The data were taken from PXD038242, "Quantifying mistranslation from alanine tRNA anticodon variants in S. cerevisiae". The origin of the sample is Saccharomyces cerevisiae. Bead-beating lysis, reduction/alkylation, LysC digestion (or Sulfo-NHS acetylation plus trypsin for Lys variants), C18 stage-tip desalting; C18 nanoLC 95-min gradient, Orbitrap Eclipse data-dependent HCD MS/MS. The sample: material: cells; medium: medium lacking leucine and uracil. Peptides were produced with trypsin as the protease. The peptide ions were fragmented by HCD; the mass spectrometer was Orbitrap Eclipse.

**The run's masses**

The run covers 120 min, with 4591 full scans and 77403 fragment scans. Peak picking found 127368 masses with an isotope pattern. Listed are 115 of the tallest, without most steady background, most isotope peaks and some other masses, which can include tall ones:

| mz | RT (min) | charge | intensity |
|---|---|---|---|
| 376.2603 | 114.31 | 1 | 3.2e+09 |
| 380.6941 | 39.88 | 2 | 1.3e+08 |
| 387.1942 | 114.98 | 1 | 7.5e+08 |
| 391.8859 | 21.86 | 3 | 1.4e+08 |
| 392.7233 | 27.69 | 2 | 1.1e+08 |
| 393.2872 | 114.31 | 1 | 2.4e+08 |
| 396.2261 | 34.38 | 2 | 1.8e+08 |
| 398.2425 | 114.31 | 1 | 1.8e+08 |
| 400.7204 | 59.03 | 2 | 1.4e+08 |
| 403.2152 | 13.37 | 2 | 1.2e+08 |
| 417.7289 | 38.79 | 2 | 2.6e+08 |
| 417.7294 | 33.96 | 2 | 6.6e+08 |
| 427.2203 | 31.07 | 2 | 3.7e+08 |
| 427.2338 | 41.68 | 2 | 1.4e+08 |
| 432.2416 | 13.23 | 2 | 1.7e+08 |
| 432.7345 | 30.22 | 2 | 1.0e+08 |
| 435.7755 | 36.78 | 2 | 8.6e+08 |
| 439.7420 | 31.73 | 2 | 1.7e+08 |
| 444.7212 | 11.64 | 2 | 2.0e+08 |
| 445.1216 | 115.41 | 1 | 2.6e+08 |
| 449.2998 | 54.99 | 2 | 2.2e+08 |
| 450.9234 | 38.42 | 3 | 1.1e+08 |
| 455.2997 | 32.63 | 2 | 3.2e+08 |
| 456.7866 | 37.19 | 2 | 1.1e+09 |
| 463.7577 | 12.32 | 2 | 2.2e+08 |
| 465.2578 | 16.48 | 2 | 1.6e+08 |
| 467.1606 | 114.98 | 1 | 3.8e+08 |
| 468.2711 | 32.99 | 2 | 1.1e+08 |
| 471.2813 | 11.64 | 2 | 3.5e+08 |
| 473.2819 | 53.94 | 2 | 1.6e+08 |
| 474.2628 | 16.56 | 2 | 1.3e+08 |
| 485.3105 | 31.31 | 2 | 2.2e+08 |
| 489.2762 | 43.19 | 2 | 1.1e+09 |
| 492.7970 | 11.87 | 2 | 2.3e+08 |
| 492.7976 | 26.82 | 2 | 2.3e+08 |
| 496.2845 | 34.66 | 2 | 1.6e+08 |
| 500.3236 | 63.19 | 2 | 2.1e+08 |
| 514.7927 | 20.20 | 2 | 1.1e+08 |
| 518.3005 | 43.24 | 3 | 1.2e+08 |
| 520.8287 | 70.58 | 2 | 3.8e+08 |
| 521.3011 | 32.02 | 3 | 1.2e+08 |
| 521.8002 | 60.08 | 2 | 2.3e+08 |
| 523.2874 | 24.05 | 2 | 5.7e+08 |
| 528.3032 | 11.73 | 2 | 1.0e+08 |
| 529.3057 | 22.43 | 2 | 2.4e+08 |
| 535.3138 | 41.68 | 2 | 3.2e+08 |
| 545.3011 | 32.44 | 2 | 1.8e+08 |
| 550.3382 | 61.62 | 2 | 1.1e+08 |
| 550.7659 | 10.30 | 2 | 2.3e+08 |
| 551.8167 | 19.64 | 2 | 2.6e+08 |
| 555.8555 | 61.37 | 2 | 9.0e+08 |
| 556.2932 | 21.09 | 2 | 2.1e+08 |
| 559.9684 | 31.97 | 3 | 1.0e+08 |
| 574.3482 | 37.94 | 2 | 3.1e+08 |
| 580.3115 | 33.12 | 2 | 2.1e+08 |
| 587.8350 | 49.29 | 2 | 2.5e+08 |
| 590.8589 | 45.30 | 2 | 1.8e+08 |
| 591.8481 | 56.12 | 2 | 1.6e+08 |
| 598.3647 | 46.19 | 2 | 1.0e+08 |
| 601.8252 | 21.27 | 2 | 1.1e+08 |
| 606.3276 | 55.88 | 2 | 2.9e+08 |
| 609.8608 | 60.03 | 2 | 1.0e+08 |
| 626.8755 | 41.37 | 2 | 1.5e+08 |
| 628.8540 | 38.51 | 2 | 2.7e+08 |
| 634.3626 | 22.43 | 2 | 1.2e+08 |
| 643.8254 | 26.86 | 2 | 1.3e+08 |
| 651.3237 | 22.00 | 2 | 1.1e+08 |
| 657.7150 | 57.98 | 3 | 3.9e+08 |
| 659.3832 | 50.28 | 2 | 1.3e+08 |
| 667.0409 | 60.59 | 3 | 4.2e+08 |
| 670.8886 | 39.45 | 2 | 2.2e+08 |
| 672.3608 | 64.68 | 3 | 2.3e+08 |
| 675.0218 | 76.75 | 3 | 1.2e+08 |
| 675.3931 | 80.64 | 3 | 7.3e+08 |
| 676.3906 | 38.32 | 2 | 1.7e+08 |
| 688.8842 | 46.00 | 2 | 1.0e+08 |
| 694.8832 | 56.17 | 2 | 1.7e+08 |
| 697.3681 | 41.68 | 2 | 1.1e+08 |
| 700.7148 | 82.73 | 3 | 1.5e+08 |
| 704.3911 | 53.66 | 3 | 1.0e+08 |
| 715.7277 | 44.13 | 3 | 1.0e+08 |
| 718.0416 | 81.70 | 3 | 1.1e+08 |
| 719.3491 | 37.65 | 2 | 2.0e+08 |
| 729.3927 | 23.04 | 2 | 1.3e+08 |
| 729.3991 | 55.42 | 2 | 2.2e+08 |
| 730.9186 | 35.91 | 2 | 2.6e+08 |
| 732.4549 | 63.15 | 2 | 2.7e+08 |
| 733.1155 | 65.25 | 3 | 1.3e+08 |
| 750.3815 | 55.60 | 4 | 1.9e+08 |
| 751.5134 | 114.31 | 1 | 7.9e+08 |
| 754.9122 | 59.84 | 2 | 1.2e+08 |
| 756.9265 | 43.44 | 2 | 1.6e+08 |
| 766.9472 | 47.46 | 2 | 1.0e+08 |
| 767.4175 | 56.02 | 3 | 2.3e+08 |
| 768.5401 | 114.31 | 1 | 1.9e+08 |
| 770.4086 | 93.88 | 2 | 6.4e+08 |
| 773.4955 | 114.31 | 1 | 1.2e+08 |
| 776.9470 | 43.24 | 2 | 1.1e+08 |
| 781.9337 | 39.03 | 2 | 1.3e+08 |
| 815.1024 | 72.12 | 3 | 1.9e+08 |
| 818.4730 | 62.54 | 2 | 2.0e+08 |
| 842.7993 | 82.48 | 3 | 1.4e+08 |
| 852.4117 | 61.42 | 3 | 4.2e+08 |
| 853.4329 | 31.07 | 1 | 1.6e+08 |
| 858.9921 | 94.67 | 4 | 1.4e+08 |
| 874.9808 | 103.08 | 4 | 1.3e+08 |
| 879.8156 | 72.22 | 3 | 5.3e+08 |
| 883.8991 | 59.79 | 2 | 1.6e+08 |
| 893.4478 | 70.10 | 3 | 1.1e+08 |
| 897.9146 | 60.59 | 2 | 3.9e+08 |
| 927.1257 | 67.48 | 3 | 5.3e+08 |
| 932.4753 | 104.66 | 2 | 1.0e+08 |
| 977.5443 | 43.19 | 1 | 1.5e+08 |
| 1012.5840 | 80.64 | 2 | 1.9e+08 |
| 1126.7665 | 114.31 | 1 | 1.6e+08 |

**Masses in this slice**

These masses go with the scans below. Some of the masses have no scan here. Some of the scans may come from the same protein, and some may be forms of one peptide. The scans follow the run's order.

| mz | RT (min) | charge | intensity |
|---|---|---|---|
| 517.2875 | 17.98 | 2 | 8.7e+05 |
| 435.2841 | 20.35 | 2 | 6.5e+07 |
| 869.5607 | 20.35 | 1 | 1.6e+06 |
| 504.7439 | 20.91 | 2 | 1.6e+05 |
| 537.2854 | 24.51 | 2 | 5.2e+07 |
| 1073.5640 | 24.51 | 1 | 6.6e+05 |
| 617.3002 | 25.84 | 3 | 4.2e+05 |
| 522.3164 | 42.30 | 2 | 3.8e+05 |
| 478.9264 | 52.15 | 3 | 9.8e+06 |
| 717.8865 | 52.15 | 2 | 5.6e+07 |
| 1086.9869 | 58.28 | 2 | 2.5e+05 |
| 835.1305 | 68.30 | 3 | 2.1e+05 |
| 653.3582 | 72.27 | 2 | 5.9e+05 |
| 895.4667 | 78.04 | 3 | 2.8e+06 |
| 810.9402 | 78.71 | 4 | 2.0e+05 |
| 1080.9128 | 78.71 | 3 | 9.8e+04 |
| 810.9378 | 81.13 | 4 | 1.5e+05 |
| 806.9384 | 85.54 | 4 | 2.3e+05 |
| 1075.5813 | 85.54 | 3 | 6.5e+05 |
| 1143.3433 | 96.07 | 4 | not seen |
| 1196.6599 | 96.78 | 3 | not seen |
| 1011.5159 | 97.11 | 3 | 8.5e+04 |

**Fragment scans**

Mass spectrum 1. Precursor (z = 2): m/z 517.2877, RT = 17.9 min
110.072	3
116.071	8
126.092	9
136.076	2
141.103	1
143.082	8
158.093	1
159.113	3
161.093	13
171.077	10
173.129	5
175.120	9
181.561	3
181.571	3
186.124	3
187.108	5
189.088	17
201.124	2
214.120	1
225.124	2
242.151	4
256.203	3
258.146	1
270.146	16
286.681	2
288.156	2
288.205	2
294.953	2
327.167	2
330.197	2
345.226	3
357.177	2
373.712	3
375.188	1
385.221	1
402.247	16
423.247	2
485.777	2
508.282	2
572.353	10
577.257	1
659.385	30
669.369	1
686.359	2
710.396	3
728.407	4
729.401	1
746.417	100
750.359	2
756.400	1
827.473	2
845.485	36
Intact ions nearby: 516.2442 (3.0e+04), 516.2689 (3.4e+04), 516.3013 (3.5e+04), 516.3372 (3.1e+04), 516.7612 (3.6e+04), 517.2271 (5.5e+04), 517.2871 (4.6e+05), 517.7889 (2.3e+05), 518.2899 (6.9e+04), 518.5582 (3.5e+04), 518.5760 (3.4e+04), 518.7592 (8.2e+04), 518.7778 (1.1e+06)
Potential peptides:
- STVSSK(ac)GGIR, very high, 99%
Source protein: Protein WHI3 (WHI3, P34761)
Ions assigned:
| m/z | ion |
|---|---|
| 175.120 | y(1)+ |
| 288.205 | y(2)+ |
| 345.226 | y(3)+ |
| 402.247 | y(4)+ |
| 572.353 | y(5)+ |
| 286.681 | y(5)++ |
| 659.385 | y(6)+ |
| 330.197 | y(6)++ |
| 746.417 | y(7)+ |
| 373.712 | y(7)++ |
| 845.485 | y(8)+ |
| 423.247 | y(8)++ |
| 189.088 | b(2)+ |
| 288.156 | b(3)+ |
| 375.188 | b(4)+ |
| 158.093 | y(1)-NH3+ |
| 385.221 | y(4)-NH3+ |
| 728.407 | y(7)-H2O+ |
| 827.473 | y(8)-H2O+ |
| 171.077 | b(2)-H2O+ |
| 270.146 | b(3)-H2O+ |
| 357.177 | b(4)-H2O+ |
| 161.093 | a(2)+ |
| 508.282 | prec-H2O++ |
| 159.113 | int. VS-CO |
| 173.129 | int. TV-CO |
| 187.108 | int. VS |
| 201.124 | int. TV |
| 258.146 | int. SK(ac) |
| 126.092 | imm K(ac)-NH3 |

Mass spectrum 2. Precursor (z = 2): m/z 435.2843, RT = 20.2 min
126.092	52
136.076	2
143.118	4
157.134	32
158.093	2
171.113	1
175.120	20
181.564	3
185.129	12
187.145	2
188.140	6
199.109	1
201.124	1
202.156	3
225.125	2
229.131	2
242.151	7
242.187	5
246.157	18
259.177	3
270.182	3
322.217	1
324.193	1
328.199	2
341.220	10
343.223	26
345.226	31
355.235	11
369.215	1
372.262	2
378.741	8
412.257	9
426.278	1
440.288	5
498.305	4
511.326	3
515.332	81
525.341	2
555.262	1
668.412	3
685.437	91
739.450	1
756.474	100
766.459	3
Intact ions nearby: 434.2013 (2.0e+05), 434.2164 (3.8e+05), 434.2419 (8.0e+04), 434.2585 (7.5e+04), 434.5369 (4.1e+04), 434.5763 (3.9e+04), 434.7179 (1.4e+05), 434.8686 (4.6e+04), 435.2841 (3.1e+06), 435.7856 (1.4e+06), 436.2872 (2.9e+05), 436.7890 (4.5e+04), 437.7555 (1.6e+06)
Potential peptides:
- LAK(ac)K(ac)VAR, high, 90%
Source protein: Small ribosomal subunit protein eS24A (RPS24A, P0CX31)
Ions assigned:
| m/z | ion |
|---|---|
| 175.120 | y(1)+ |
| 246.157 | y(2)+ |
| 345.226 | y(3)+ |
| 515.332 | y(4)+ |
| 685.437 | y(5)+ |
| 343.223 | y(5)++ |
| 756.474 | y(6)+ |
| 378.741 | y(6)++ |
| 185.129 | b(2)+ |
| 355.235 | b(3)+ |
| 525.341 | b(4)+ |
| 158.093 | y(1)-NH3+ |
| 229.131 | y(2)-NH3+ |
| 328.199 | y(3)-NH3+ |
| 498.305 | y(4)-NH3+ |
| 668.412 | y(5)-NH3+ |
| 739.450 | y(6)-NH3+ |
| 157.134 | a(2)+ |
| 426.278 | prec-H2O++ |
| 171.113 | int. VA |
| 242.151 | int. AK(ac) |
| 242.187 | int. K(ac)V-CO |
| 270.182 | int. K(ac)V |
| 341.220 | int. K(ac)K(ac) |
| 412.257 | int. AK(ac)K(ac) |
| 440.288 | int. K(ac)K(ac)V |
| 511.326 | int. AK(ac)K(ac)V |
| 126.092 | imm K(ac)-NH3 |
| 143.118 | imm K(ac) |

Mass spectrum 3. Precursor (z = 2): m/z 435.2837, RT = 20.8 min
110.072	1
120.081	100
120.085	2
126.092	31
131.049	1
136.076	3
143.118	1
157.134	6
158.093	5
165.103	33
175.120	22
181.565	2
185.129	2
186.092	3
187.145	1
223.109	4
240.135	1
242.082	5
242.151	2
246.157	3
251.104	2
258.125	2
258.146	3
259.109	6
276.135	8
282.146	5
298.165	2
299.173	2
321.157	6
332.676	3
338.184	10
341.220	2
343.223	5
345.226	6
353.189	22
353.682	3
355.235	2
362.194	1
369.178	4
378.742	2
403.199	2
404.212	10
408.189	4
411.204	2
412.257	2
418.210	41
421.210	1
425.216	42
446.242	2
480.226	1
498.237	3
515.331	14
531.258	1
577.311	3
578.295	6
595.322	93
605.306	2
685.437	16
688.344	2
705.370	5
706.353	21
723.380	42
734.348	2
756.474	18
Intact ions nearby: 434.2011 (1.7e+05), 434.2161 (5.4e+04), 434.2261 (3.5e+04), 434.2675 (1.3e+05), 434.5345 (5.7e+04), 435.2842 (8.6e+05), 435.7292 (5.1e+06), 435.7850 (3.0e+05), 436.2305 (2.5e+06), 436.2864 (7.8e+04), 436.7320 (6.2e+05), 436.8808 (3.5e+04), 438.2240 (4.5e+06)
Same precursor as scan 2. The peaks in common include that scan's y(1)+, y(2)+, y(3)+, y(4)+, y(5)+, y(5)++, y(6)+ and y(6)++.
Potential peptides:
- LAK(ac)K(ac)VAR, high, 90%
Source protein: Small ribosomal subunit protein eS24A (RPS24A, P0CX31)
Ions assigned:
| m/z | ion |
|---|---|
| 175.120 | y(1)+ |
| 246.157 | y(2)+ |
| 345.226 | y(3)+ |
| 515.331 | y(4)+ |
| 685.437 | y(5)+ |
| 343.223 | y(5)++ |
| 756.474 | y(6)+ |
| 378.742 | y(6)++ |
| 185.129 | b(2)+ |
| 355.235 | b(3)+ |
| 158.093 | y(1)-NH3+ |
| 157.134 | a(2)+ |
| 126.092 | imm K(ac)-NH3 |
| 143.118 | imm K(ac) |

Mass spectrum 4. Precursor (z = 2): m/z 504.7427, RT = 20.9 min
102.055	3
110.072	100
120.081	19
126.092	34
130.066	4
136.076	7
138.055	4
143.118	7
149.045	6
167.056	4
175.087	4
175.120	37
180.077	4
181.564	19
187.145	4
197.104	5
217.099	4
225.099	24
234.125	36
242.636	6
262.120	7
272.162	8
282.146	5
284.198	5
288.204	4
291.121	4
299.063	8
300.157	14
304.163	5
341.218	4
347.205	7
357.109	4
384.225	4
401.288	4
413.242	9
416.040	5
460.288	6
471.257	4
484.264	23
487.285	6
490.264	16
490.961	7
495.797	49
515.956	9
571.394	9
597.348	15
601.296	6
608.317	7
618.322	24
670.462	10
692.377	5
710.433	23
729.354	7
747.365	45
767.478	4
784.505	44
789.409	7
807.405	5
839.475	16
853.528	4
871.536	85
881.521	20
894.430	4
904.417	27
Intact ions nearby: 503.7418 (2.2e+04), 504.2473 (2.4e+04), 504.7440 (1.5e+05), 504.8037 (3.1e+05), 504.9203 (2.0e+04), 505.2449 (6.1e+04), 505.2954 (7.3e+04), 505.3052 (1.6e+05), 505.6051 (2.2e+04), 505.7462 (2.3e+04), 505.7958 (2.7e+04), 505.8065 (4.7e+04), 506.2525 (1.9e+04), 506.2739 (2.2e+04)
Potential peptides:
- NSDTMATIR, high, 90%
Source protein: Protein ECM7 (ECM7, Q06200)
Ions assigned:
| m/z | ion |
|---|---|
| 175.120 | y(1)+ |
| 288.204 | y(2)+ |
| 460.288 | y(4)+ |
| 692.377 | y(6)+ |
| 807.405 | y(7)+ |
| 894.430 | y(8)+ |

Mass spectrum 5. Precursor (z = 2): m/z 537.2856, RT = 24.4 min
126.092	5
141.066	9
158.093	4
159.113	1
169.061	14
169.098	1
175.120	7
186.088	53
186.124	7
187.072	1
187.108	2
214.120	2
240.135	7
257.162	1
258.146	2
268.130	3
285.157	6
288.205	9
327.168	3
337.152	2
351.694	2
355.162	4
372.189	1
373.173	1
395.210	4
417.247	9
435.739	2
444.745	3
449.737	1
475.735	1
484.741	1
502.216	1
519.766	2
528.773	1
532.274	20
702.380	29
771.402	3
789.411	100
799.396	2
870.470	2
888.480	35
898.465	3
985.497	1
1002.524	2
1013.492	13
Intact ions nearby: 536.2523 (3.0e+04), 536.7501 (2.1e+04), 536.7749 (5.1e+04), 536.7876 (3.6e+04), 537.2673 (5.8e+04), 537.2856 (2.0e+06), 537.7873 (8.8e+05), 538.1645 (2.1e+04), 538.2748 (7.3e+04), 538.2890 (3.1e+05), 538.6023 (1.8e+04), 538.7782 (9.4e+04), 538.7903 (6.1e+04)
Potential peptides:
- ANVSK(ac)DELR, very high, 99%
Source protein: Small ribosomal subunit protein eS24A (RPS24A, P0CX31)
Ions assigned:
| m/z | ion |
|---|---|
| 175.120 | y(1)+ |
| 288.205 | y(2)+ |
| 417.247 | y(3)+ |
| 532.274 | y(4)+ |
| 702.380 | y(5)+ |
| 351.694 | y(5)++ |
| 789.411 | y(6)+ |
| 395.210 | y(6)++ |
| 888.480 | y(7)+ |
| 444.745 | y(7)++ |
| 1002.524 | y(8)+ |
| 186.088 | b(2)+ |
| 285.157 | b(3)+ |
| 372.189 | b(4)+ |
| 771.402 | y(6)-H2O+ |
| 870.470 | y(7)-H2O+ |
| 435.739 | y(7)-H2O++ |
| 985.497 | y(8)-NH3+ |
| 169.061 | b(2)-NH3+ |
| 268.130 | b(3)-NH3+ |
| 355.162 | b(4)-NH3+ |
| 158.093 | a(2)+ |
| 257.162 | a(3)+ |
| 528.773 | prec-NH3++ |
| 159.113 | int. VS-CO |
| 169.098 | int. VS-H2O |
| 186.124 | int. NV-CO |
| 187.108 | int. VS |
| 214.120 | int. NV |
| 240.135 | int. SK(ac)-H2O |
| 258.146 | int. SK(ac) |
| 373.173 | int. SK(ac)D |
| 502.216 | int. SK(ac)DE |
| 126.092 | imm K(ac)-NH3 |

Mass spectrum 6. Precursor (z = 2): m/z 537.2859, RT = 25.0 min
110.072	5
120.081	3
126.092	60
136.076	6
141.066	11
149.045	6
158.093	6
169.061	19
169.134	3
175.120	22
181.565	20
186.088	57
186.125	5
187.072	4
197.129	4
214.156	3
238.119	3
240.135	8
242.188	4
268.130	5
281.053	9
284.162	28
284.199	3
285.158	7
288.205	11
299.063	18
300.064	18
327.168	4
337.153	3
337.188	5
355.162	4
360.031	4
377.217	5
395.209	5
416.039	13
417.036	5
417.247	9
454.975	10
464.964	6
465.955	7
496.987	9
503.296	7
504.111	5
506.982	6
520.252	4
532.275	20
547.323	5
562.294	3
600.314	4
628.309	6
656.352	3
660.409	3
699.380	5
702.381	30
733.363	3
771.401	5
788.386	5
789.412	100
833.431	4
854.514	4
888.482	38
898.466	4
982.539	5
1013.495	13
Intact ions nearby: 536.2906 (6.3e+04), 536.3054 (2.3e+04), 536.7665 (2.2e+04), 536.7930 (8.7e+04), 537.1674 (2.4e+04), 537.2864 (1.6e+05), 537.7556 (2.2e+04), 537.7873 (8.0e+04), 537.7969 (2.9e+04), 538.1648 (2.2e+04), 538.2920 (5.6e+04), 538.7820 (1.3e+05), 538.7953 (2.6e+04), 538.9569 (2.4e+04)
The same precursor as scan 5. Recurring here: that scan's y(1)+, y(2)+, y(3)+, y(4)+, y(5)+, y(6)+, y(6)++ and y(7)+.
Potential peptides:
- ANVSK(ac)DELR, very high, 99%
Source protein: Small ribosomal subunit protein eS24A (RPS24A, P0CX31)
Ions assigned:
| m/z | ion |
|---|---|
| 175.120 | y(1)+ |
| 288.205 | y(2)+ |
| 417.247 | y(3)+ |
| 532.275 | y(4)+ |
| 702.381 | y(5)+ |
| 789.412 | y(6)+ |
| 395.209 | y(6)++ |
| 888.482 | y(7)+ |
| 186.088 | b(2)+ |
| 285.158 | b(3)+ |
| 771.401 | y(6)-H2O+ |
| 169.061 | b(2)-NH3+ |
| 268.130 | b(3)-NH3+ |
| 355.162 | b(4)-NH3+ |
| 158.093 | a(2)+ |
| 126.092 | imm K(ac)-NH3 |

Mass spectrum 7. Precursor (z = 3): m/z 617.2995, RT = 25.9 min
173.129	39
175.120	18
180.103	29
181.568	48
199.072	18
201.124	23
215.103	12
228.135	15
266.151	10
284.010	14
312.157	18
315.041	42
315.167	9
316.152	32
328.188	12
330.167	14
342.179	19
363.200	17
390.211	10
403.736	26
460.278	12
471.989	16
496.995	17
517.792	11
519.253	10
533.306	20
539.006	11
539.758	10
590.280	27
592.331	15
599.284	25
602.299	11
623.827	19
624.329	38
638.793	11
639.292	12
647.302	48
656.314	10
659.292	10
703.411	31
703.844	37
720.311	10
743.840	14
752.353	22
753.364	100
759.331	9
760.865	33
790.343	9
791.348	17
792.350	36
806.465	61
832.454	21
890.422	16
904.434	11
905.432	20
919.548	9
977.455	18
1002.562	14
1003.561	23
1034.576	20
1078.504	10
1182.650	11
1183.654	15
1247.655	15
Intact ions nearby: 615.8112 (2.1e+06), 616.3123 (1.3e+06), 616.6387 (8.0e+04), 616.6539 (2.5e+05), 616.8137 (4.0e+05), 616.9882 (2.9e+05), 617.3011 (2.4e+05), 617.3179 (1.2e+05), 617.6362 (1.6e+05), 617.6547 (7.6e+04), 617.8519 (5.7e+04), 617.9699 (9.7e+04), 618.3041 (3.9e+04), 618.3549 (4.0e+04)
Potential peptides:
- (ac)-SSLNLNTTSHPHEASGR, high, 85%
Source protein: Protein WHI3 (WHI3, P34761)
Ions assigned:
| m/z | ion |
|---|---|
| 175.120 | y(1)+ |
| 390.211 | y(4)+ |
| 519.253 | y(5)+ |
| 656.314 | y(6)+ |
| 753.364 | y(7)+ |
| 890.422 | y(8)+ |
| 977.455 | y(9)+ |
| 1078.504 | y(10)+ |
| 539.758 | y(10)++ |
| 590.280 | y(11)++ |
| 647.302 | y(12)++ |
| 703.844 | y(13)++ |
| 760.865 | y(14)++ |
| 330.167 | b(3)+ |
| 639.292 | y(6)-NH3+ |
| 638.793 | y(12)-NH3++ |
| 752.353 | y(14)-NH3++ |
| 199.072 | b(2)-H2O+ |
| 312.157 | b(3)-H2O+ |
| 315.167 | int. SLN |
| 342.179 | int. NLN |

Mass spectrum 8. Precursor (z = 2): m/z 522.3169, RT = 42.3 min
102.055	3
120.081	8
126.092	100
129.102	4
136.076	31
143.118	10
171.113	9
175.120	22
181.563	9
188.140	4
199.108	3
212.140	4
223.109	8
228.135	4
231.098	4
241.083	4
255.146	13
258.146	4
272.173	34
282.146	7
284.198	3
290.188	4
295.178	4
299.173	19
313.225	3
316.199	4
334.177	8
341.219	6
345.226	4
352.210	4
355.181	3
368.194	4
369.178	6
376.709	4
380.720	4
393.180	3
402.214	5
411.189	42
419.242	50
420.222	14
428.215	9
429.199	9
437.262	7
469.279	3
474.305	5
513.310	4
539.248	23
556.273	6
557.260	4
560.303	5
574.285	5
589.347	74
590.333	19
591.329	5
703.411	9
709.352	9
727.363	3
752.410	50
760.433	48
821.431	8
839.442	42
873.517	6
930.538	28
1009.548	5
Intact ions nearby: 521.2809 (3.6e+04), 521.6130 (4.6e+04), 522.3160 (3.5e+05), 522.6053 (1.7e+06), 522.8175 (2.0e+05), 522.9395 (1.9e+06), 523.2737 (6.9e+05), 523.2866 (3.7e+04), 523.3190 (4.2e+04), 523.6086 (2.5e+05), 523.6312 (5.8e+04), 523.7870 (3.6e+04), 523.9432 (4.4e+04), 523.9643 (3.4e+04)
Potential peptides:
- IGLGLK(ac)SSAR, very high, 99%
Source protein: DNA replication fork-blocking protein FOB1 (FOB1, O13329)
Ions assigned:
| m/z | ion |
|---|---|
| 175.120 | y(1)+ |
| 420.222 | y(4)+ |
| 590.333 | y(5)+ |
| 703.411 | y(6)+ |
| 352.210 | y(6)++ |
| 760.433 | y(7)+ |
| 380.720 | y(7)++ |
| 873.517 | y(8)+ |
| 437.262 | y(8)++ |
| 930.538 | y(9)+ |
| 171.113 | b(2)+ |
| 284.198 | b(3)+ |
| 341.219 | b(4)+ |
| 402.214 | y(4)-H2O+ |
| 143.118 | a(2)+ |
| 313.225 | a(4)+ |
| 513.310 | prec-H2O++ |
| 228.135 | int. GLG |
| 126.092 | imm K(ac)-NH3 |

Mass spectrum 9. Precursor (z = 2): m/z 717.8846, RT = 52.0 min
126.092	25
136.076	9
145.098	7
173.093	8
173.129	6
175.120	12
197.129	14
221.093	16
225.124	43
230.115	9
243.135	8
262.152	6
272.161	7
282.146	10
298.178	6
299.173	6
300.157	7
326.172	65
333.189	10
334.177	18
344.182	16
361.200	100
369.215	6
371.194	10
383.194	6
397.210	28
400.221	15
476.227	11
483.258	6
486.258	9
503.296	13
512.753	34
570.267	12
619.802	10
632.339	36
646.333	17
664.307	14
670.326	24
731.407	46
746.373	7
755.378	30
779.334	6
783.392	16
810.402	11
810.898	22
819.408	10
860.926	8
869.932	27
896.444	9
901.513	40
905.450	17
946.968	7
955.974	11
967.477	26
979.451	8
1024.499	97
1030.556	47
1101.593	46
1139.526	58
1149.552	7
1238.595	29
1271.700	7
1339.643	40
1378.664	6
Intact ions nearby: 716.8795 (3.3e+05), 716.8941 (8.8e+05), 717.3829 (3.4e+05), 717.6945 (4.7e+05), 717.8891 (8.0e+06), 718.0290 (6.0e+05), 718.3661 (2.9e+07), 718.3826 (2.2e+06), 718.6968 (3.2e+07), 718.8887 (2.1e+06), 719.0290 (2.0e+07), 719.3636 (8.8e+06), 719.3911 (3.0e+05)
Potential peptides:
- YGLAEK(ac)VEK(ac)ASR, high, 90%
Source protein: Small ribosomal subunit protein eS24A (RPS24A, P0CX31)
Ions assigned:
| m/z | ion |
|---|---|
| 175.120 | y(1)+ |
| 262.152 | y(2)+ |
| 333.189 | y(3)+ |
| 503.296 | y(4)+ |
| 632.339 | y(5)+ |
| 731.407 | y(6)+ |
| 901.513 | y(7)+ |
| 1030.556 | y(8)+ |
| 1101.593 | y(9)+ |
| 1271.700 | y(11)+ |
| 221.093 | b(2)+ |
| 334.177 | b(3)+ |
| 371.194 | int. AEK(ac) |
| 126.092 | imm K(ac)-NH3 |
| 136.076 | imm Y |

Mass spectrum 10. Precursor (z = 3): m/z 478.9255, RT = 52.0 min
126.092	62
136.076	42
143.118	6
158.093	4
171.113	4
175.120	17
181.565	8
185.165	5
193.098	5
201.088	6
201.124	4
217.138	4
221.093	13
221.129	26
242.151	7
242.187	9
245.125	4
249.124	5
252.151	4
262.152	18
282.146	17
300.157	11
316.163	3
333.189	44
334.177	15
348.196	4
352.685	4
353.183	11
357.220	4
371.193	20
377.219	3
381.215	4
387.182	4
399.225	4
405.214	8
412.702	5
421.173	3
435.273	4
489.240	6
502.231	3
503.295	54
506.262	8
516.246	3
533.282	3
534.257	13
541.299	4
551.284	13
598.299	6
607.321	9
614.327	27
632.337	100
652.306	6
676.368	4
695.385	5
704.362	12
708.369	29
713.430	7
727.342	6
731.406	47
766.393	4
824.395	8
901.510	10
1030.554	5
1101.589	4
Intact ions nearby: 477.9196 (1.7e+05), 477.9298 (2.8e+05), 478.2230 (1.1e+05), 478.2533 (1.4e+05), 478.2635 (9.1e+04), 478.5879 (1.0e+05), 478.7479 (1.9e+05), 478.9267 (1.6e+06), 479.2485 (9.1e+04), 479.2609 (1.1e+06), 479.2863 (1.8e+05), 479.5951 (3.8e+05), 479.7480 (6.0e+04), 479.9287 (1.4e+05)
The same neutral mass as scan 9, at another charge and at about the same time. Recurring here: scan 9's y(2)+, y(3)+, y(4)+, y(5)+, y(6)+, y(7)+, y(8)+ and y(9)+.
Potential peptides:
- YGLAEK(ac)VEK(ac)ASR, high, 90%
Source protein: Small ribosomal subunit protein eS24A (RPS24A, P0CX31)
Ions assigned:
| m/z | ion |
|---|---|
| 175.120 | y(1)+ |
| 262.152 | y(2)+ |
| 333.189 | y(3)+ |
| 503.295 | y(4)+ |
| 252.151 | y(4)++ |
| 632.337 | y(5)+ |
| 731.406 | y(6)+ |
| 901.510 | y(7)+ |
| 1030.554 | y(8)+ |
| 1101.589 | y(9)+ |
| 221.093 | b(2)+ |
| 334.177 | b(3)+ |
| 405.214 | b(4)+ |
| 534.257 | b(5)+ |
| 704.362 | b(6)+ |
| 352.685 | b(6)++ |
| 158.093 | y(1)-NH3+ |
| 245.125 | y(2)-NH3+ |
| 614.327 | y(5)-H2O+ |
| 316.163 | b(3)-H2O+ |
| 516.246 | b(5)-H2O+ |
| 193.098 | a(2)+ |
| 377.219 | a(4)+ |
| 506.262 | a(5)+ |
| 676.368 | a(6)+ |
| 171.113 | int. GL |
| 201.088 | int. AE |
| 242.151 | int. K(ac)A |
| 282.146 | int. EK(ac)-H2O |
| 300.157 | int. EK(ac) |
| 353.183 | int. AEK(ac)-H2O |
| 371.193 | int. AEK(ac) |
| 381.215 | int. EK(ac)V-H2O |
| 399.225 | int. EK(ac)V |
| 126.092 | imm K(ac)-NH3 |
| 136.076 | imm Y |
| 143.118 | imm K(ac) |

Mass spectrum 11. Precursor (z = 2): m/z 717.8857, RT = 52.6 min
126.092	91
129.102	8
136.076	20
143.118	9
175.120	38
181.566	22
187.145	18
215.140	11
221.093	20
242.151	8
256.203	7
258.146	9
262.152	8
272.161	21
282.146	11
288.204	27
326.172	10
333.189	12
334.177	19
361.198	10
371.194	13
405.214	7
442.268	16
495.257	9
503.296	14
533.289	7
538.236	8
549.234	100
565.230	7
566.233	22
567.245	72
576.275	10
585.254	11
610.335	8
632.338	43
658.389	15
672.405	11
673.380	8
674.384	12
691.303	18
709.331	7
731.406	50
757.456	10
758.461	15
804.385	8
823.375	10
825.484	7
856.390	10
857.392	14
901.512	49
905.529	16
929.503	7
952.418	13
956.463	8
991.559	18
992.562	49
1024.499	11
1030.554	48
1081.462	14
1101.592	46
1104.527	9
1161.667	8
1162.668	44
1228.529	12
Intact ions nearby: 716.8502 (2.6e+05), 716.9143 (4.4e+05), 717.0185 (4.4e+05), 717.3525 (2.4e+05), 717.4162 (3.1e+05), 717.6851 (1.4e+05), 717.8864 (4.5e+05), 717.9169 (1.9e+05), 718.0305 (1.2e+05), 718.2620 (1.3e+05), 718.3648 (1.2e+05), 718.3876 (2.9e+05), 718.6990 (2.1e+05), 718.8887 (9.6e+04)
The same neutral mass as scan 10, in a different charge state. Recurring here: that scan's y(2)+, y(3)+, y(4)+, y(5)+, y(6)+, y(7)+, y(8)+ and y(9)+.
Potential peptides:
- YGLAEK(ac)VEK(ac)ASR, high, 90%
Source protein: Small ribosomal subunit protein eS24A (RPS24A, P0CX31)
Ions assigned:
| m/z | ion |
|---|---|
| 175.120 | y(1)+ |
| 262.152 | y(2)+ |
| 333.189 | y(3)+ |
| 503.296 | y(4)+ |
| 632.338 | y(5)+ |
| 731.406 | y(6)+ |
| 901.512 | y(7)+ |
| 1030.554 | y(8)+ |
| 1101.592 | y(9)+ |
| 221.093 | b(2)+ |
| 334.177 | b(3)+ |
| 405.214 | b(4)+ |
| 242.151 | int. GLA |
| 371.194 | int. AEK(ac) |
| 126.092 | imm K(ac)-NH3 |
| 136.076 | imm Y |
| 143.118 | imm K(ac) |

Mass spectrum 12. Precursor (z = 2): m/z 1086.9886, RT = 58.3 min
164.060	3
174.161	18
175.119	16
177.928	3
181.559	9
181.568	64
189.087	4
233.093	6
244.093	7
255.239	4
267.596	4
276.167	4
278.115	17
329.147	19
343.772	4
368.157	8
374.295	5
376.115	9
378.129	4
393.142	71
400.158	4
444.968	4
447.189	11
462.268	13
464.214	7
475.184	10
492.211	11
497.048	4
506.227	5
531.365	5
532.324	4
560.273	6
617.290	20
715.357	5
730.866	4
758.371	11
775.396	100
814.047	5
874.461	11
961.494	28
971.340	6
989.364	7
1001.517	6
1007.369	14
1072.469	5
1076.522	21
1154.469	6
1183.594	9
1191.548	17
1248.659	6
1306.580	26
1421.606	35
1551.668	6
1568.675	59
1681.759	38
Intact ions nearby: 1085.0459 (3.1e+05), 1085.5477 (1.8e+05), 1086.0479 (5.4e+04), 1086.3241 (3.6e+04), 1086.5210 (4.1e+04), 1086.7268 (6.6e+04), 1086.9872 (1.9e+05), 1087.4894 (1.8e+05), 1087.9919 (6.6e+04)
Potential peptides:
- YNDVLFDDDDSVPSESVTR, very high, 99%
Source protein: DNA replication fork-blocking protein FOB1 (FOB1, O13329)
Ions assigned:
| m/z | ion |
|---|---|
| 175.119 | y(1)+ |
| 276.167 | y(2)+ |
| 462.268 | y(4)+ |
| 775.396 | y(7)+ |
| 874.461 | y(8)+ |
| 961.494 | y(9)+ |
| 1076.522 | y(10)+ |
| 1191.548 | y(11)+ |
| 1306.580 | y(12)+ |
| 1421.606 | y(13)+ |
| 1568.675 | y(14)+ |
| 1681.759 | y(15)+ |
| 278.115 | b(2)+ |
| 393.142 | b(3)+ |
| 492.211 | b(4)+ |
| 758.371 | y(7)-NH3+ |
| 376.115 | b(3)-NH3+ |
| 475.184 | b(4)-NH3+ |
| 464.214 | a(4)+ |
| 329.147 | int. NDV |
| 378.129 | int. FDD |

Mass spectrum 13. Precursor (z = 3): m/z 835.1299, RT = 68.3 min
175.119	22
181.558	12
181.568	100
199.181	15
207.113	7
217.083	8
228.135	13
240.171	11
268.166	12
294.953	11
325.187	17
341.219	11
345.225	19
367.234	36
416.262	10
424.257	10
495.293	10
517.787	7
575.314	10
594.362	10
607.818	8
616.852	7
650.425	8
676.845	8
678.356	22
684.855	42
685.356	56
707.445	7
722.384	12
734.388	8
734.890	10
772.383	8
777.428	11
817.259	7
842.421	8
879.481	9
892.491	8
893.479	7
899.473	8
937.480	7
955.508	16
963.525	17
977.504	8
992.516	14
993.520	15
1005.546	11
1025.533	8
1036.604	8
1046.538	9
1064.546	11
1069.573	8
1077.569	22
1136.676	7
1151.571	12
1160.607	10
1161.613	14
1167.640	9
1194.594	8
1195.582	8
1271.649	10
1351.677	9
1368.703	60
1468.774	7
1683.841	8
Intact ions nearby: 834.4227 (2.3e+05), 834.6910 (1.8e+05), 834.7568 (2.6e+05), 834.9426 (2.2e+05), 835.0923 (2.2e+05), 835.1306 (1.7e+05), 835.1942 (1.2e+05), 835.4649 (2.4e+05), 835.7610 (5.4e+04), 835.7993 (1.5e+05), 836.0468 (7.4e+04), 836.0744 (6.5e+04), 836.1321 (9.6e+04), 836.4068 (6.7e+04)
Potential peptides:
- K(ac)PVQVLLSEVPGHNAK(ac)FETK(ac)R, high, 90%
Source protein: DNA replication fork-blocking protein FOB1 (FOB1, O13329)
Ions assigned:
| m/z | ion |
|---|---|
| 175.119 | y(1)+ |
| 345.225 | y(2)+ |
| 575.314 | y(4)+ |
| 722.384 | y(5)+ |
| 892.491 | y(6)+ |
| 963.525 | y(7)+ |
| 1077.569 | y(8)+ |
| 607.818 | y(9)++ |
| 1271.649 | y(10)+ |
| 1368.703 | y(11)+ |
| 684.855 | y(11)++ |
| 734.388 | y(12)++ |
| 1683.841 | y(14)+ |
| 842.421 | y(14)++ |
| 955.508 | y(16)++ |
| 268.166 | b(2)+ |
| 367.234 | b(3)+ |
| 495.293 | b(4)+ |
| 594.362 | b(5)+ |
| 707.445 | b(6)+ |
| 1036.604 | b(9)+ |
| 1351.677 | y(11)-NH3+ |
| 240.171 | a(2)+ |
| 217.083 | int. SE |
| 228.135 | int. VQ |
| 325.187 | int. PVQ |
| 341.219 | int. QVL |
| 424.257 | int. PVQV |
| 650.425 | int. PVQVLL |
| 685.356 | y(11)++ iso1 |
| 734.890 | y(12)++ iso1 |

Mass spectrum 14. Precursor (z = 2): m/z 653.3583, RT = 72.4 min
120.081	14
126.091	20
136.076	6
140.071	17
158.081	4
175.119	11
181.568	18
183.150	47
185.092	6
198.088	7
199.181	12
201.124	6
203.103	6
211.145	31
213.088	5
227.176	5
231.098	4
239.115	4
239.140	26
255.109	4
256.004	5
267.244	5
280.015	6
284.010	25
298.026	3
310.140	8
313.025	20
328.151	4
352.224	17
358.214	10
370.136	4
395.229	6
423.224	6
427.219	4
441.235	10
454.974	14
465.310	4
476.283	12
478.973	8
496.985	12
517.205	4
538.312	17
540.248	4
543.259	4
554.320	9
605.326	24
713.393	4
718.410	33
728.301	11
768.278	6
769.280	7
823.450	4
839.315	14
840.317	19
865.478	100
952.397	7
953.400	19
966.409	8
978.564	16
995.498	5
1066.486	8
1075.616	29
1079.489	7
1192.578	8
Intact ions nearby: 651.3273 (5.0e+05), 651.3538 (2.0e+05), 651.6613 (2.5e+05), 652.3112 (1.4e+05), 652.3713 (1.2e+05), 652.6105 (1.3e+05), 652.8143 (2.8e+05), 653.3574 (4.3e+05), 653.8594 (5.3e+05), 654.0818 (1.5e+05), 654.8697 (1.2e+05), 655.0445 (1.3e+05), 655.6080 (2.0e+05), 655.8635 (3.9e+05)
Potential peptides:
- ETPIFLESLTR, very high, 99%
Source protein: DNA replication fork-blocking protein FOB1 (FOB1, O13329)
Ions assigned:
| m/z | ion |
|---|---|
| 175.119 | y(1)+ |
| 476.283 | y(4)+ |
| 605.326 | y(5)+ |
| 718.410 | y(6)+ |
| 865.478 | y(7)+ |
| 978.564 | y(8)+ |
| 1075.616 | y(9)+ |
| 538.312 | y(9)++ |
| 231.098 | b(2)+ |
| 328.151 | b(3)+ |
| 441.235 | b(4)+ |
| 213.088 | b(2)-H2O+ |
| 310.140 | b(3)-H2O+ |
| 423.224 | b(4)-H2O+ |
| 203.103 | a(2)+ |
| 358.214 | int. PIF |
| 120.081 | imm F |

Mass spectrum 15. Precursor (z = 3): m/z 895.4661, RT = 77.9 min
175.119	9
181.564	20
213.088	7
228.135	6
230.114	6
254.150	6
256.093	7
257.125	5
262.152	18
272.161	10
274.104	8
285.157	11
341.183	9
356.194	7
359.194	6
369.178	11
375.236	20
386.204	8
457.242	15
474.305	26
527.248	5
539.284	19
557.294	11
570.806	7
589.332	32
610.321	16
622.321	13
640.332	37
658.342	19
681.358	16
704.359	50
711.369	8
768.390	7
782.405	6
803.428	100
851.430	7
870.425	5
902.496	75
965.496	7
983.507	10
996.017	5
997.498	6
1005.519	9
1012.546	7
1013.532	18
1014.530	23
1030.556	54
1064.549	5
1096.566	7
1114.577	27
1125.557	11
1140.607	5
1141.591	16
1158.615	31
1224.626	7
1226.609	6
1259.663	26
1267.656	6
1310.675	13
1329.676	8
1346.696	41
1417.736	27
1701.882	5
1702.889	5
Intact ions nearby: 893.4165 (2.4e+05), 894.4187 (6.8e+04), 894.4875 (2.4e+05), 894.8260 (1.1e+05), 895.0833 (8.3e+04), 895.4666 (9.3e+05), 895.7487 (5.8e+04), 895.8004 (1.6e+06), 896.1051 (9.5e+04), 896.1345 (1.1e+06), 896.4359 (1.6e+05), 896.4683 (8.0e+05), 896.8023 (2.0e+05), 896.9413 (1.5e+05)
Potential peptides:
- EGSIK(ac)TPDLGGK(ac)ASTQQVVDDVLSR, high, 90%
Source protein: Homoisocitrate dehydrogenase, mitochondrial (LYS12, P40495)
Ions assigned:
| m/z | ion |
|---|---|
| 175.119 | y(1)+ |
| 262.152 | y(2)+ |
| 375.236 | y(3)+ |
| 474.305 | y(4)+ |
| 589.332 | y(5)+ |
| 704.359 | y(6)+ |
| 803.428 | y(7)+ |
| 902.496 | y(8)+ |
| 1030.556 | y(9)+ |
| 1158.615 | y(10)+ |
| 1259.663 | y(11)+ |
| 1346.696 | y(12)+ |
| 1417.736 | y(13)+ |
| 1701.882 | y(16)+ |
| 965.496 | y(18)++ |
| 1064.549 | y(20)++ |
| 274.104 | b(3)+ |
| 557.294 | b(5)+ |
| 658.342 | b(6)+ |
| 870.425 | b(8)+ |
| 983.507 | b(9)+ |
| 1267.656 | b(12)+ |
| 1012.546 | y(9)-H2O+ |
| 1013.532 | y(9)-NH3+ |
| 1140.607 | y(10)-H2O+ |
| 1141.591 | y(10)-NH3+ |
| 570.806 | y(10)-H2O++ |
| 1329.676 | y(12)-NH3+ |
| 1005.519 | y(19)-NH3++ |
| 256.093 | b(3)-H2O+ |
| 369.178 | b(4)-H2O+ |
| 539.284 | b(5)-H2O+ |
| 640.332 | b(6)-H2O+ |
| 213.088 | int. PD |
| 228.135 | int. GK(ac) |
| 230.114 | int. TQ |
| 254.150 | int. K(ac)T-H2O |
| 257.125 | int. QQ |
| 272.161 | int. K(ac)T |
| 285.157 | int. GGK(ac) |
| 356.194 | int. QQV |
| 386.204 | int. GK(ac)AS |
| 457.242 | int. TQQV |
| 610.321 | int. PDLGGK(ac) |
| 1014.530 | y(9)-NH3+ iso1 |
| 1702.889 | y(16)+ iso1 |

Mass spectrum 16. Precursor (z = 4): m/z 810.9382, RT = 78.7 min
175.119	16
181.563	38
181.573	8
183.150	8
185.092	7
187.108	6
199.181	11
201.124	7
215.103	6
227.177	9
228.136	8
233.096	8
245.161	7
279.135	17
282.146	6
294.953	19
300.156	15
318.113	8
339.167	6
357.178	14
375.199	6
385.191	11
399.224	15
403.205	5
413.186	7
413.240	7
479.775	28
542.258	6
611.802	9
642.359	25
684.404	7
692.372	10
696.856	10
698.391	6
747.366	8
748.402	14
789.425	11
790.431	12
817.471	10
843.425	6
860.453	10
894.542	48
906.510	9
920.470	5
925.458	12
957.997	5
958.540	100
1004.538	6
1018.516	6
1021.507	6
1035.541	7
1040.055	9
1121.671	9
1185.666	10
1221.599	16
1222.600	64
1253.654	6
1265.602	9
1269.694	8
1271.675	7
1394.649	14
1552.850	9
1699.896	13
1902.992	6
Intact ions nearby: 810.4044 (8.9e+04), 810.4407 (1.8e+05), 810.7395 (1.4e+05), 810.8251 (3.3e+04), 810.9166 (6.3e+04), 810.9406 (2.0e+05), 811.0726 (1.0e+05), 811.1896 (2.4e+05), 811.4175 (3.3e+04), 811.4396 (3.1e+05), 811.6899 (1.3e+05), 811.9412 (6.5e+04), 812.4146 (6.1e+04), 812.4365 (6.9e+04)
Potential peptides:
- EMGLFANVRPVK(ac)SVEGEK(ac)GK(ac)PIDM(ox)VIVR, very low, 35%
Source protein: Homoisocitrate dehydrogenase, mitochondrial (LYS12, P40495), if the peptide is right
Ions assigned:
| m/z | ion |
|---|---|
| 175.119 | y(1)+ |
| 748.402 | y(6)+ |
| 958.540 | y(8)+ |
| 479.775 | y(8)++ |
| 1185.666 | y(10)+ |
| 318.113 | b(3)+ |
| 1018.516 | b(9)+ |
| 1699.896 | b(15)+ |
| 684.404 | y(6)-CH4SO+ |
| 894.542 | y(8)-CH4SO+ |
| 1121.671 | y(10)-CH4SO+ |
| 413.186 | b(4)-H2O+ |
| 233.096 | a(2)+ |
| 339.167 | int. GEK(ac)-H2O |
| 357.178 | int. GEK(ac) |

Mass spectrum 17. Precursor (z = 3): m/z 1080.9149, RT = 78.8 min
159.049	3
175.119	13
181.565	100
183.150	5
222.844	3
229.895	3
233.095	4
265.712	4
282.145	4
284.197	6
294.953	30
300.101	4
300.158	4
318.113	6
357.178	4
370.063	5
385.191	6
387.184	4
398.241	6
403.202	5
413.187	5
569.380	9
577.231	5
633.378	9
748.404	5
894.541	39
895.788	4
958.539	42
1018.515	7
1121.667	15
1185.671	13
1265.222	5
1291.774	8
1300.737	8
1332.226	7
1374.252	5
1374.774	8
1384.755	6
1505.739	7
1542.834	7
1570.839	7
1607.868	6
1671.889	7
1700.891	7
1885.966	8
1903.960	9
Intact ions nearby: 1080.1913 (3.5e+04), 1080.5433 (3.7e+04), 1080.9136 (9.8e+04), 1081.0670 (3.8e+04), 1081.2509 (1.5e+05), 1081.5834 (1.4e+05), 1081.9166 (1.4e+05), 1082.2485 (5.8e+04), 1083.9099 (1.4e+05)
Potential peptides:
- EMGLFANVRPVK(ac)SVEGEK(ac)GK(ac)PIDM(ox)VIVR, low, 40%
Source protein: Homoisocitrate dehydrogenase, mitochondrial (LYS12, P40495), if the peptide is right
Ions assigned:
| m/z | ion |
|---|---|
| 175.119 | y(1)+ |
| 633.378 | y(5)+ |
| 748.404 | y(6)+ |
| 958.539 | y(8)+ |
| 1185.671 | y(10)+ |
| 1332.226 | y(23)++ |
| 318.113 | b(3)+ |
| 1018.515 | b(9)+ |
| 1384.755 | b(12)+ |
| 1570.839 | b(14)+ |
| 1885.966 | b(17)+ |
| 569.380 | y(5)-CH4SO+ |
| 894.541 | y(8)-CH4SO+ |
| 1121.667 | y(10)-CH4SO+ |
| 1291.774 | y(11)-CH4SO+ |
| 300.101 | b(3)-H2O+ |
| 413.187 | b(4)-H2O+ |
| 233.095 | a(2)+ |
| 357.178 | int. GEK(ac) |
| 398.241 | int. K(ac)GK(ac) |

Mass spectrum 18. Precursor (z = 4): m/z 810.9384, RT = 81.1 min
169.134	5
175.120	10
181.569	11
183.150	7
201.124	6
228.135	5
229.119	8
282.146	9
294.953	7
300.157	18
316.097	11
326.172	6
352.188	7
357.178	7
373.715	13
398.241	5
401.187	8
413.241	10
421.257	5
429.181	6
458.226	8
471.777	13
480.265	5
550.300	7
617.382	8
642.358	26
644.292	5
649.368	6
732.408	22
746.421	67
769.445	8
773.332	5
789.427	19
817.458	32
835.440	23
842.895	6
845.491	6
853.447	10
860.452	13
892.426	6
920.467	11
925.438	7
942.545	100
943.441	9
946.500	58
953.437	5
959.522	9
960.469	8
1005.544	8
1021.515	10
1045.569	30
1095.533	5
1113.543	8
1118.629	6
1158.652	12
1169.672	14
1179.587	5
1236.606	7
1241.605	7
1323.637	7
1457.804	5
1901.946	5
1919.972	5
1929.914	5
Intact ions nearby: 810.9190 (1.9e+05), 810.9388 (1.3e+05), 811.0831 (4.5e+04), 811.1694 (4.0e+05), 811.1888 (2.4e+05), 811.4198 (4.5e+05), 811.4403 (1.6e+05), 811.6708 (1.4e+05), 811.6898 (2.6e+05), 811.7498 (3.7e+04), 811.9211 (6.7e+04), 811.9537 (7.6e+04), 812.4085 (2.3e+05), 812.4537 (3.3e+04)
Potential peptides:
- EM(ox)GLFANVRPVK(ac)SVEGEK(ac)GK(ac)PIDMVIVR, very low, 30%
Source protein: Homoisocitrate dehydrogenase, mitochondrial (LYS12, P40495), if the peptide is right
Ions assigned:
| m/z | ion |
|---|---|
| 175.120 | y(1)+ |
| 617.382 | y(5)+ |
| 732.408 | y(6)+ |
| 845.491 | y(7)+ |
| 942.545 | y(8)+ |
| 471.777 | y(8)++ |
| 1169.672 | y(10)+ |
| 1901.946 | b(17)+ |
| 316.097 | b(3)-H2O+ |
| 429.181 | b(4)-H2O+ |
| 1113.543 | b(10)-H2O+ |
| 326.172 | int. PID |
| 357.178 | int. GEK(ac) |
| 398.241 | int. K(ac)GK(ac) |

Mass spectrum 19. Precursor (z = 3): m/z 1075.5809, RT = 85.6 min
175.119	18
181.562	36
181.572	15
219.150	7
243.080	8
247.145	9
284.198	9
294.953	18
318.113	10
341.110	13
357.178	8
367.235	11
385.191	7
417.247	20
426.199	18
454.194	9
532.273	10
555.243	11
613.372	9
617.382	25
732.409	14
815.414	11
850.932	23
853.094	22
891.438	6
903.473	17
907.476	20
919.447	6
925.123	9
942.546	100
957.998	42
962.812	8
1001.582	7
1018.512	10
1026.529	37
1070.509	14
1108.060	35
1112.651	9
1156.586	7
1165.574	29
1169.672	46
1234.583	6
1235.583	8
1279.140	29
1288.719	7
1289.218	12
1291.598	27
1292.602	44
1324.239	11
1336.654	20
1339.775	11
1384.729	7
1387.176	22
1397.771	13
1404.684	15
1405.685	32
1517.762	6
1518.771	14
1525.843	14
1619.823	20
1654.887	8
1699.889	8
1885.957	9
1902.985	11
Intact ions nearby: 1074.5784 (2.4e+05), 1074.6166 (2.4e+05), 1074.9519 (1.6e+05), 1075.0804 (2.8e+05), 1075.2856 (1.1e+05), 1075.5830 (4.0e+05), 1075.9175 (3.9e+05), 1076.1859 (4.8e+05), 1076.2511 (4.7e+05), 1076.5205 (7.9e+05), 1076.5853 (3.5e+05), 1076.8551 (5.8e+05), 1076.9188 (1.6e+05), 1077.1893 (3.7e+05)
Potential peptides:
- EMGLFANVRPVK(ac)SVEGEK(ac)GK(ac)PIDMVIVR, high, 85%
Source protein: Homoisocitrate dehydrogenase, mitochondrial (LYS12, P40495)
Ions assigned:
| m/z | ion |
|---|---|
| 175.119 | y(1)+ |
| 617.382 | y(5)+ |
| 732.409 | y(6)+ |
| 942.546 | y(8)+ |
| 1112.651 | y(9)+ |
| 1169.672 | y(10)+ |
| 1339.775 | y(11)+ |
| 1525.843 | y(13)+ |
| 1654.887 | y(14)+ |
| 1288.719 | y(22)++ |
| 1324.239 | y(23)++ |
| 1397.771 | y(24)++ |
| 318.113 | b(3)+ |
| 1018.512 | b(9)+ |
| 1699.889 | b(15)+ |
| 1885.957 | b(17)+ |
| 243.080 | b(2)-H2O+ |
| 357.178 | int. GEK(ac) |
| 367.235 | int. PVK(ac) |
| 1289.218 | y(22)++ iso1 |

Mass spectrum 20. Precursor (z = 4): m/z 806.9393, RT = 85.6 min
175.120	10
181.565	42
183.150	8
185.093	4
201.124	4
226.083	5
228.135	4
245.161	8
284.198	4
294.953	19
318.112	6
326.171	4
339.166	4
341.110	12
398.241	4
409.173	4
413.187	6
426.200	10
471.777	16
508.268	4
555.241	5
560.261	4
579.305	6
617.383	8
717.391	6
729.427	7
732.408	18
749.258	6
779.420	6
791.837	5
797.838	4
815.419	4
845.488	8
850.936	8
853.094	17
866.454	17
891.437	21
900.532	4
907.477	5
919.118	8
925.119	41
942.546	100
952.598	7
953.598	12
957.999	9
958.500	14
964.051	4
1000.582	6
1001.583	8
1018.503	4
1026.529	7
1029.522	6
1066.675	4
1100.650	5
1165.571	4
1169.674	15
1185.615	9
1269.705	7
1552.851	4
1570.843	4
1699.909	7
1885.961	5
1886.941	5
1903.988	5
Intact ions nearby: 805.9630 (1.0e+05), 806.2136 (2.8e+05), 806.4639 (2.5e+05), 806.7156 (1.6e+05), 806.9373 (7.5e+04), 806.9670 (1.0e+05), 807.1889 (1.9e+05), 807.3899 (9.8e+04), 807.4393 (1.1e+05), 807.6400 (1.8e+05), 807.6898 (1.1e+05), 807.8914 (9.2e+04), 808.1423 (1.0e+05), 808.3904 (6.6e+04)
Potential peptides:
- EMGLFANVRPVK(ac)SVEGEK(ac)GK(ac)PIDMVIVR, very low, 35%
Source protein: Homoisocitrate dehydrogenase, mitochondrial (LYS12, P40495), if the peptide is right
Ions assigned:
| m/z | ion |
|---|---|
| 175.120 | y(1)+ |
| 617.383 | y(5)+ |
| 732.408 | y(6)+ |
| 845.488 | y(7)+ |
| 942.546 | y(8)+ |
| 471.777 | y(8)++ |
| 1169.674 | y(10)+ |
| 318.112 | b(3)+ |
| 1570.843 | b(14)+ |
| 1885.961 | b(17)+ |
| 413.187 | b(4)-H2O+ |
| 326.171 | int. PID |
| 398.241 | int. K(ac)GK(ac) |

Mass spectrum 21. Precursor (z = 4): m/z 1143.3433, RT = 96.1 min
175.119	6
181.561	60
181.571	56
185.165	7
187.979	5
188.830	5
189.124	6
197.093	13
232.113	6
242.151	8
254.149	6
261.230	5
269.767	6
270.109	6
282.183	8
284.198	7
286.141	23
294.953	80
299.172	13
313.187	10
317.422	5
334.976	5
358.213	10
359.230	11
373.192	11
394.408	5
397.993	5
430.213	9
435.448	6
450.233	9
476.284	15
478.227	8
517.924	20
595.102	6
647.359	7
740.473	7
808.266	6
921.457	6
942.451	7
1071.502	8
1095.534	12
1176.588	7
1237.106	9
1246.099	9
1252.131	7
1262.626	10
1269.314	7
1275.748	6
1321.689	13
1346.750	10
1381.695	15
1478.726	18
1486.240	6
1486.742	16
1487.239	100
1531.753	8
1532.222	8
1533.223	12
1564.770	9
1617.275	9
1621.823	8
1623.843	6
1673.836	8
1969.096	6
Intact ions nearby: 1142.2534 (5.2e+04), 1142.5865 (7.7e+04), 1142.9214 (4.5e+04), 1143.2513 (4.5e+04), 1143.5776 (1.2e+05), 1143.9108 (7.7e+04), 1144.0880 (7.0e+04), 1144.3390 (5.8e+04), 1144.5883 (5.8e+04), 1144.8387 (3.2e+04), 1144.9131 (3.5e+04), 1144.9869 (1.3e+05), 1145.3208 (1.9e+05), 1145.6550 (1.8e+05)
Potential peptides: unknown

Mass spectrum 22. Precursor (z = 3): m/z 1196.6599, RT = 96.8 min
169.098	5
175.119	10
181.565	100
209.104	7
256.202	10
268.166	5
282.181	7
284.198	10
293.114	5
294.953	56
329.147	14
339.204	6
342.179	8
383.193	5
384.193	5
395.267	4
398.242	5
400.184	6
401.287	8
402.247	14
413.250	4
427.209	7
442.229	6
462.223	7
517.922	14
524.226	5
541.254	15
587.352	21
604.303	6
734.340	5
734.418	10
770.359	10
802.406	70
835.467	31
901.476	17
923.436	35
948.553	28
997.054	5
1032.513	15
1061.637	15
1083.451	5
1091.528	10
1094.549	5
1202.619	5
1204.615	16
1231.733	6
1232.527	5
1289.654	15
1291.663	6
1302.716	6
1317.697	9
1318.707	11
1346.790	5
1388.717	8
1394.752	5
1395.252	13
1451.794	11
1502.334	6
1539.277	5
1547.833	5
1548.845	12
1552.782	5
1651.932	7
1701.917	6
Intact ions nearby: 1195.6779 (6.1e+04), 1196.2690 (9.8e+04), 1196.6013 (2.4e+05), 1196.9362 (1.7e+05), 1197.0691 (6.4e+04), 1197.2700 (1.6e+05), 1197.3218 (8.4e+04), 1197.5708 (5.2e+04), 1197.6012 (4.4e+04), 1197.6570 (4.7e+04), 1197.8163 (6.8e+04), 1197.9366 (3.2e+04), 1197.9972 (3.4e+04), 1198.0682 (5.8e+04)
Potential peptides: no reliable match

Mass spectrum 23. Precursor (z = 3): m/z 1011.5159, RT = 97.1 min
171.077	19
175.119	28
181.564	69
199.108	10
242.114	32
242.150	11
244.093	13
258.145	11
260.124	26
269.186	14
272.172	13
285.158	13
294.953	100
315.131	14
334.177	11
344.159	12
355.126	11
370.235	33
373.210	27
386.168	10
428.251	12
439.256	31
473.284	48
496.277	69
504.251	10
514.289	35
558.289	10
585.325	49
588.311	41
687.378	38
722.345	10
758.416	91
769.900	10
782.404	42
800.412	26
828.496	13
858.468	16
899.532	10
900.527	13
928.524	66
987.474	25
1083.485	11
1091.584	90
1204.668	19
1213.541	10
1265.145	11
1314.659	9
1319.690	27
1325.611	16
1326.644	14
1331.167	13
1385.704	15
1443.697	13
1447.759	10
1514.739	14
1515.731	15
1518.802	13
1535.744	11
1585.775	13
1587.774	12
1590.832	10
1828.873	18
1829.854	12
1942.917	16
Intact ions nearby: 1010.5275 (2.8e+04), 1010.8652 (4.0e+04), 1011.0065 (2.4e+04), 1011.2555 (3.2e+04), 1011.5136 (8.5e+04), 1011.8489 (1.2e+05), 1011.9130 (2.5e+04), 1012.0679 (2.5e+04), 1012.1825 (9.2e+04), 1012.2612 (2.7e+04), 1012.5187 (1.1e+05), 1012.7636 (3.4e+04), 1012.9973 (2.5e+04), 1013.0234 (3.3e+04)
Potential peptides:
- STALMLEFLGHNEAAQDIYK(ac)AVDANLR, very high, 99%
Source protein: Homoisocitrate dehydrogenase, mitochondrial (LYS12, P40495)
Ions assigned:
| m/z | ion |
|---|---|
| 175.119 | y(1)+ |
| 473.284 | y(4)+ |
| 588.311 | y(5)+ |
| 687.378 | y(6)+ |
| 758.416 | y(7)+ |
| 928.524 | y(8)+ |
| 1091.584 | y(9)+ |
| 1204.668 | y(10)+ |
| 1319.690 | y(11)+ |
| 1447.759 | y(12)+ |
| 1518.802 | y(13)+ |
| 1265.145 | y(22)++ |
| 260.124 | b(3)+ |
| 373.210 | b(4)+ |
| 504.251 | b(5)+ |
| 1314.659 | b(12)+ |
| 1443.697 | b(13)+ |
| 722.345 | b(13)++ |
| 1514.739 | b(14)+ |
| 1585.775 | b(15)+ |
| 1828.873 | b(17)+ |
| 171.077 | b(2)-H2O+ |
| 242.114 | b(3)-H2O+ |
| 242.150 | int. K(ac)A |
| 244.093 | int. NE |
| 315.131 | int. NEA |
| 334.177 | int. YK(ac) |
| 386.168 | int. NEAA |
| 1515.731 | b(14)+ iso1 |

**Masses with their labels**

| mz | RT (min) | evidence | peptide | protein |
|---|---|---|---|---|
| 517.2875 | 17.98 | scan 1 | STVSSK(ac)GGIR | WHI3 |
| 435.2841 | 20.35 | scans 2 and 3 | LAK(ac)K(ac)VAR | RPS24A |
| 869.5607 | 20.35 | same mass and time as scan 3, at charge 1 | LAK(ac)K(ac)VAR | RPS24A |
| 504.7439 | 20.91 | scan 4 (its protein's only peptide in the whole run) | NSDTMATIR | ECM7 (rests on one peptide) |
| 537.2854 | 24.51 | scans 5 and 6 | ANVSK(ac)DELR | RPS24A |
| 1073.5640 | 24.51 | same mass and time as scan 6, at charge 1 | ANVSK(ac)DELR | RPS24A |
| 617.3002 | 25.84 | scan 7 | (ac)-SSLNLNTTSHPHEASGR | WHI3 |
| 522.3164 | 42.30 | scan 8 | IGLGLK(ac)SSAR | FOB1 |
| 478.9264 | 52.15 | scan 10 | YGLAEK(ac)VEK(ac)ASR | RPS24A |
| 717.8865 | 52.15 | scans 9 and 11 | YGLAEK(ac)VEK(ac)ASR | RPS24A |
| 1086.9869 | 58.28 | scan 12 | YNDVLFDDDDSVPSESVTR | FOB1 |
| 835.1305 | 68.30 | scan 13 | K(ac)PVQVLLSEVPGHNAK(ac)FETK(ac)R | FOB1 |
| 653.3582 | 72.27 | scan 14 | ETPIFLESLTR | FOB1 |
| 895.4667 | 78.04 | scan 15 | EGSIK(ac)TPDLGGK(ac)ASTQQVVDDVLSR | LYS12 |
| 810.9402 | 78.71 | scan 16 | EMGLFANVRPVK(ac)SVEGEK(ac)GK(ac)PIDM(ox)VIVR (only a guess) | LYS12, if the peptide is right |
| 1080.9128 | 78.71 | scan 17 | EMGLFANVRPVK(ac)SVEGEK(ac)GK(ac)PIDM(ox)VIVR (only a guess) | LYS12, if the peptide is right |
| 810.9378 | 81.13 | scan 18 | EM(ox)GLFANVRPVK(ac)SVEGEK(ac)GK(ac)PIDMVIVR (only a guess) | LYS12, if the peptide is right |
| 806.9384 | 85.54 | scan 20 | EMGLFANVRPVK(ac)SVEGEK(ac)GK(ac)PIDMVIVR (only a guess) | LYS12, if the peptide is right |
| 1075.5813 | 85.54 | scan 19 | EMGLFANVRPVK(ac)SVEGEK(ac)GK(ac)PIDMVIVR | LYS12 |
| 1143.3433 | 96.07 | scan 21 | unlabelled | - |
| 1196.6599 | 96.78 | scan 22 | unlabelled | - |
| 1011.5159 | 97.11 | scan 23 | STALMLEFLGHNEAAQDIYK(ac)AVDANLR | LYS12 |

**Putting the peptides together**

- Scans 1 and 7: 2 peptides of Protein WHI3 (WHI3, P34761). These scans cover residues 36-52 and 610-619 of its 661 residues.
- Scans 2, 3, 5, 6, 9, 10 and 11: 3 peptides of Small ribosomal subunit protein eS24A (RPS24A, P0CX31). These scans cover residues 33-41, 94-105 and 125-131 of its 135 residues.
- Scans 8, 12, 13 and 14: 4 peptides of DNA replication fork-blocking protein FOB1 (FOB1, O13329). These scans cover residues 6-24, 74-84, 310-319 and 365-385 of its 566 residues.
- Scans 15, 19 and 23: 3 peptides of Homoisocitrate dehydrogenase, mitochondrial (LYS12, P40495). These scans cover residues 116-143 and 319-370 of its 371 residues. Scans 16, 17, 18 and 20 may belong here too.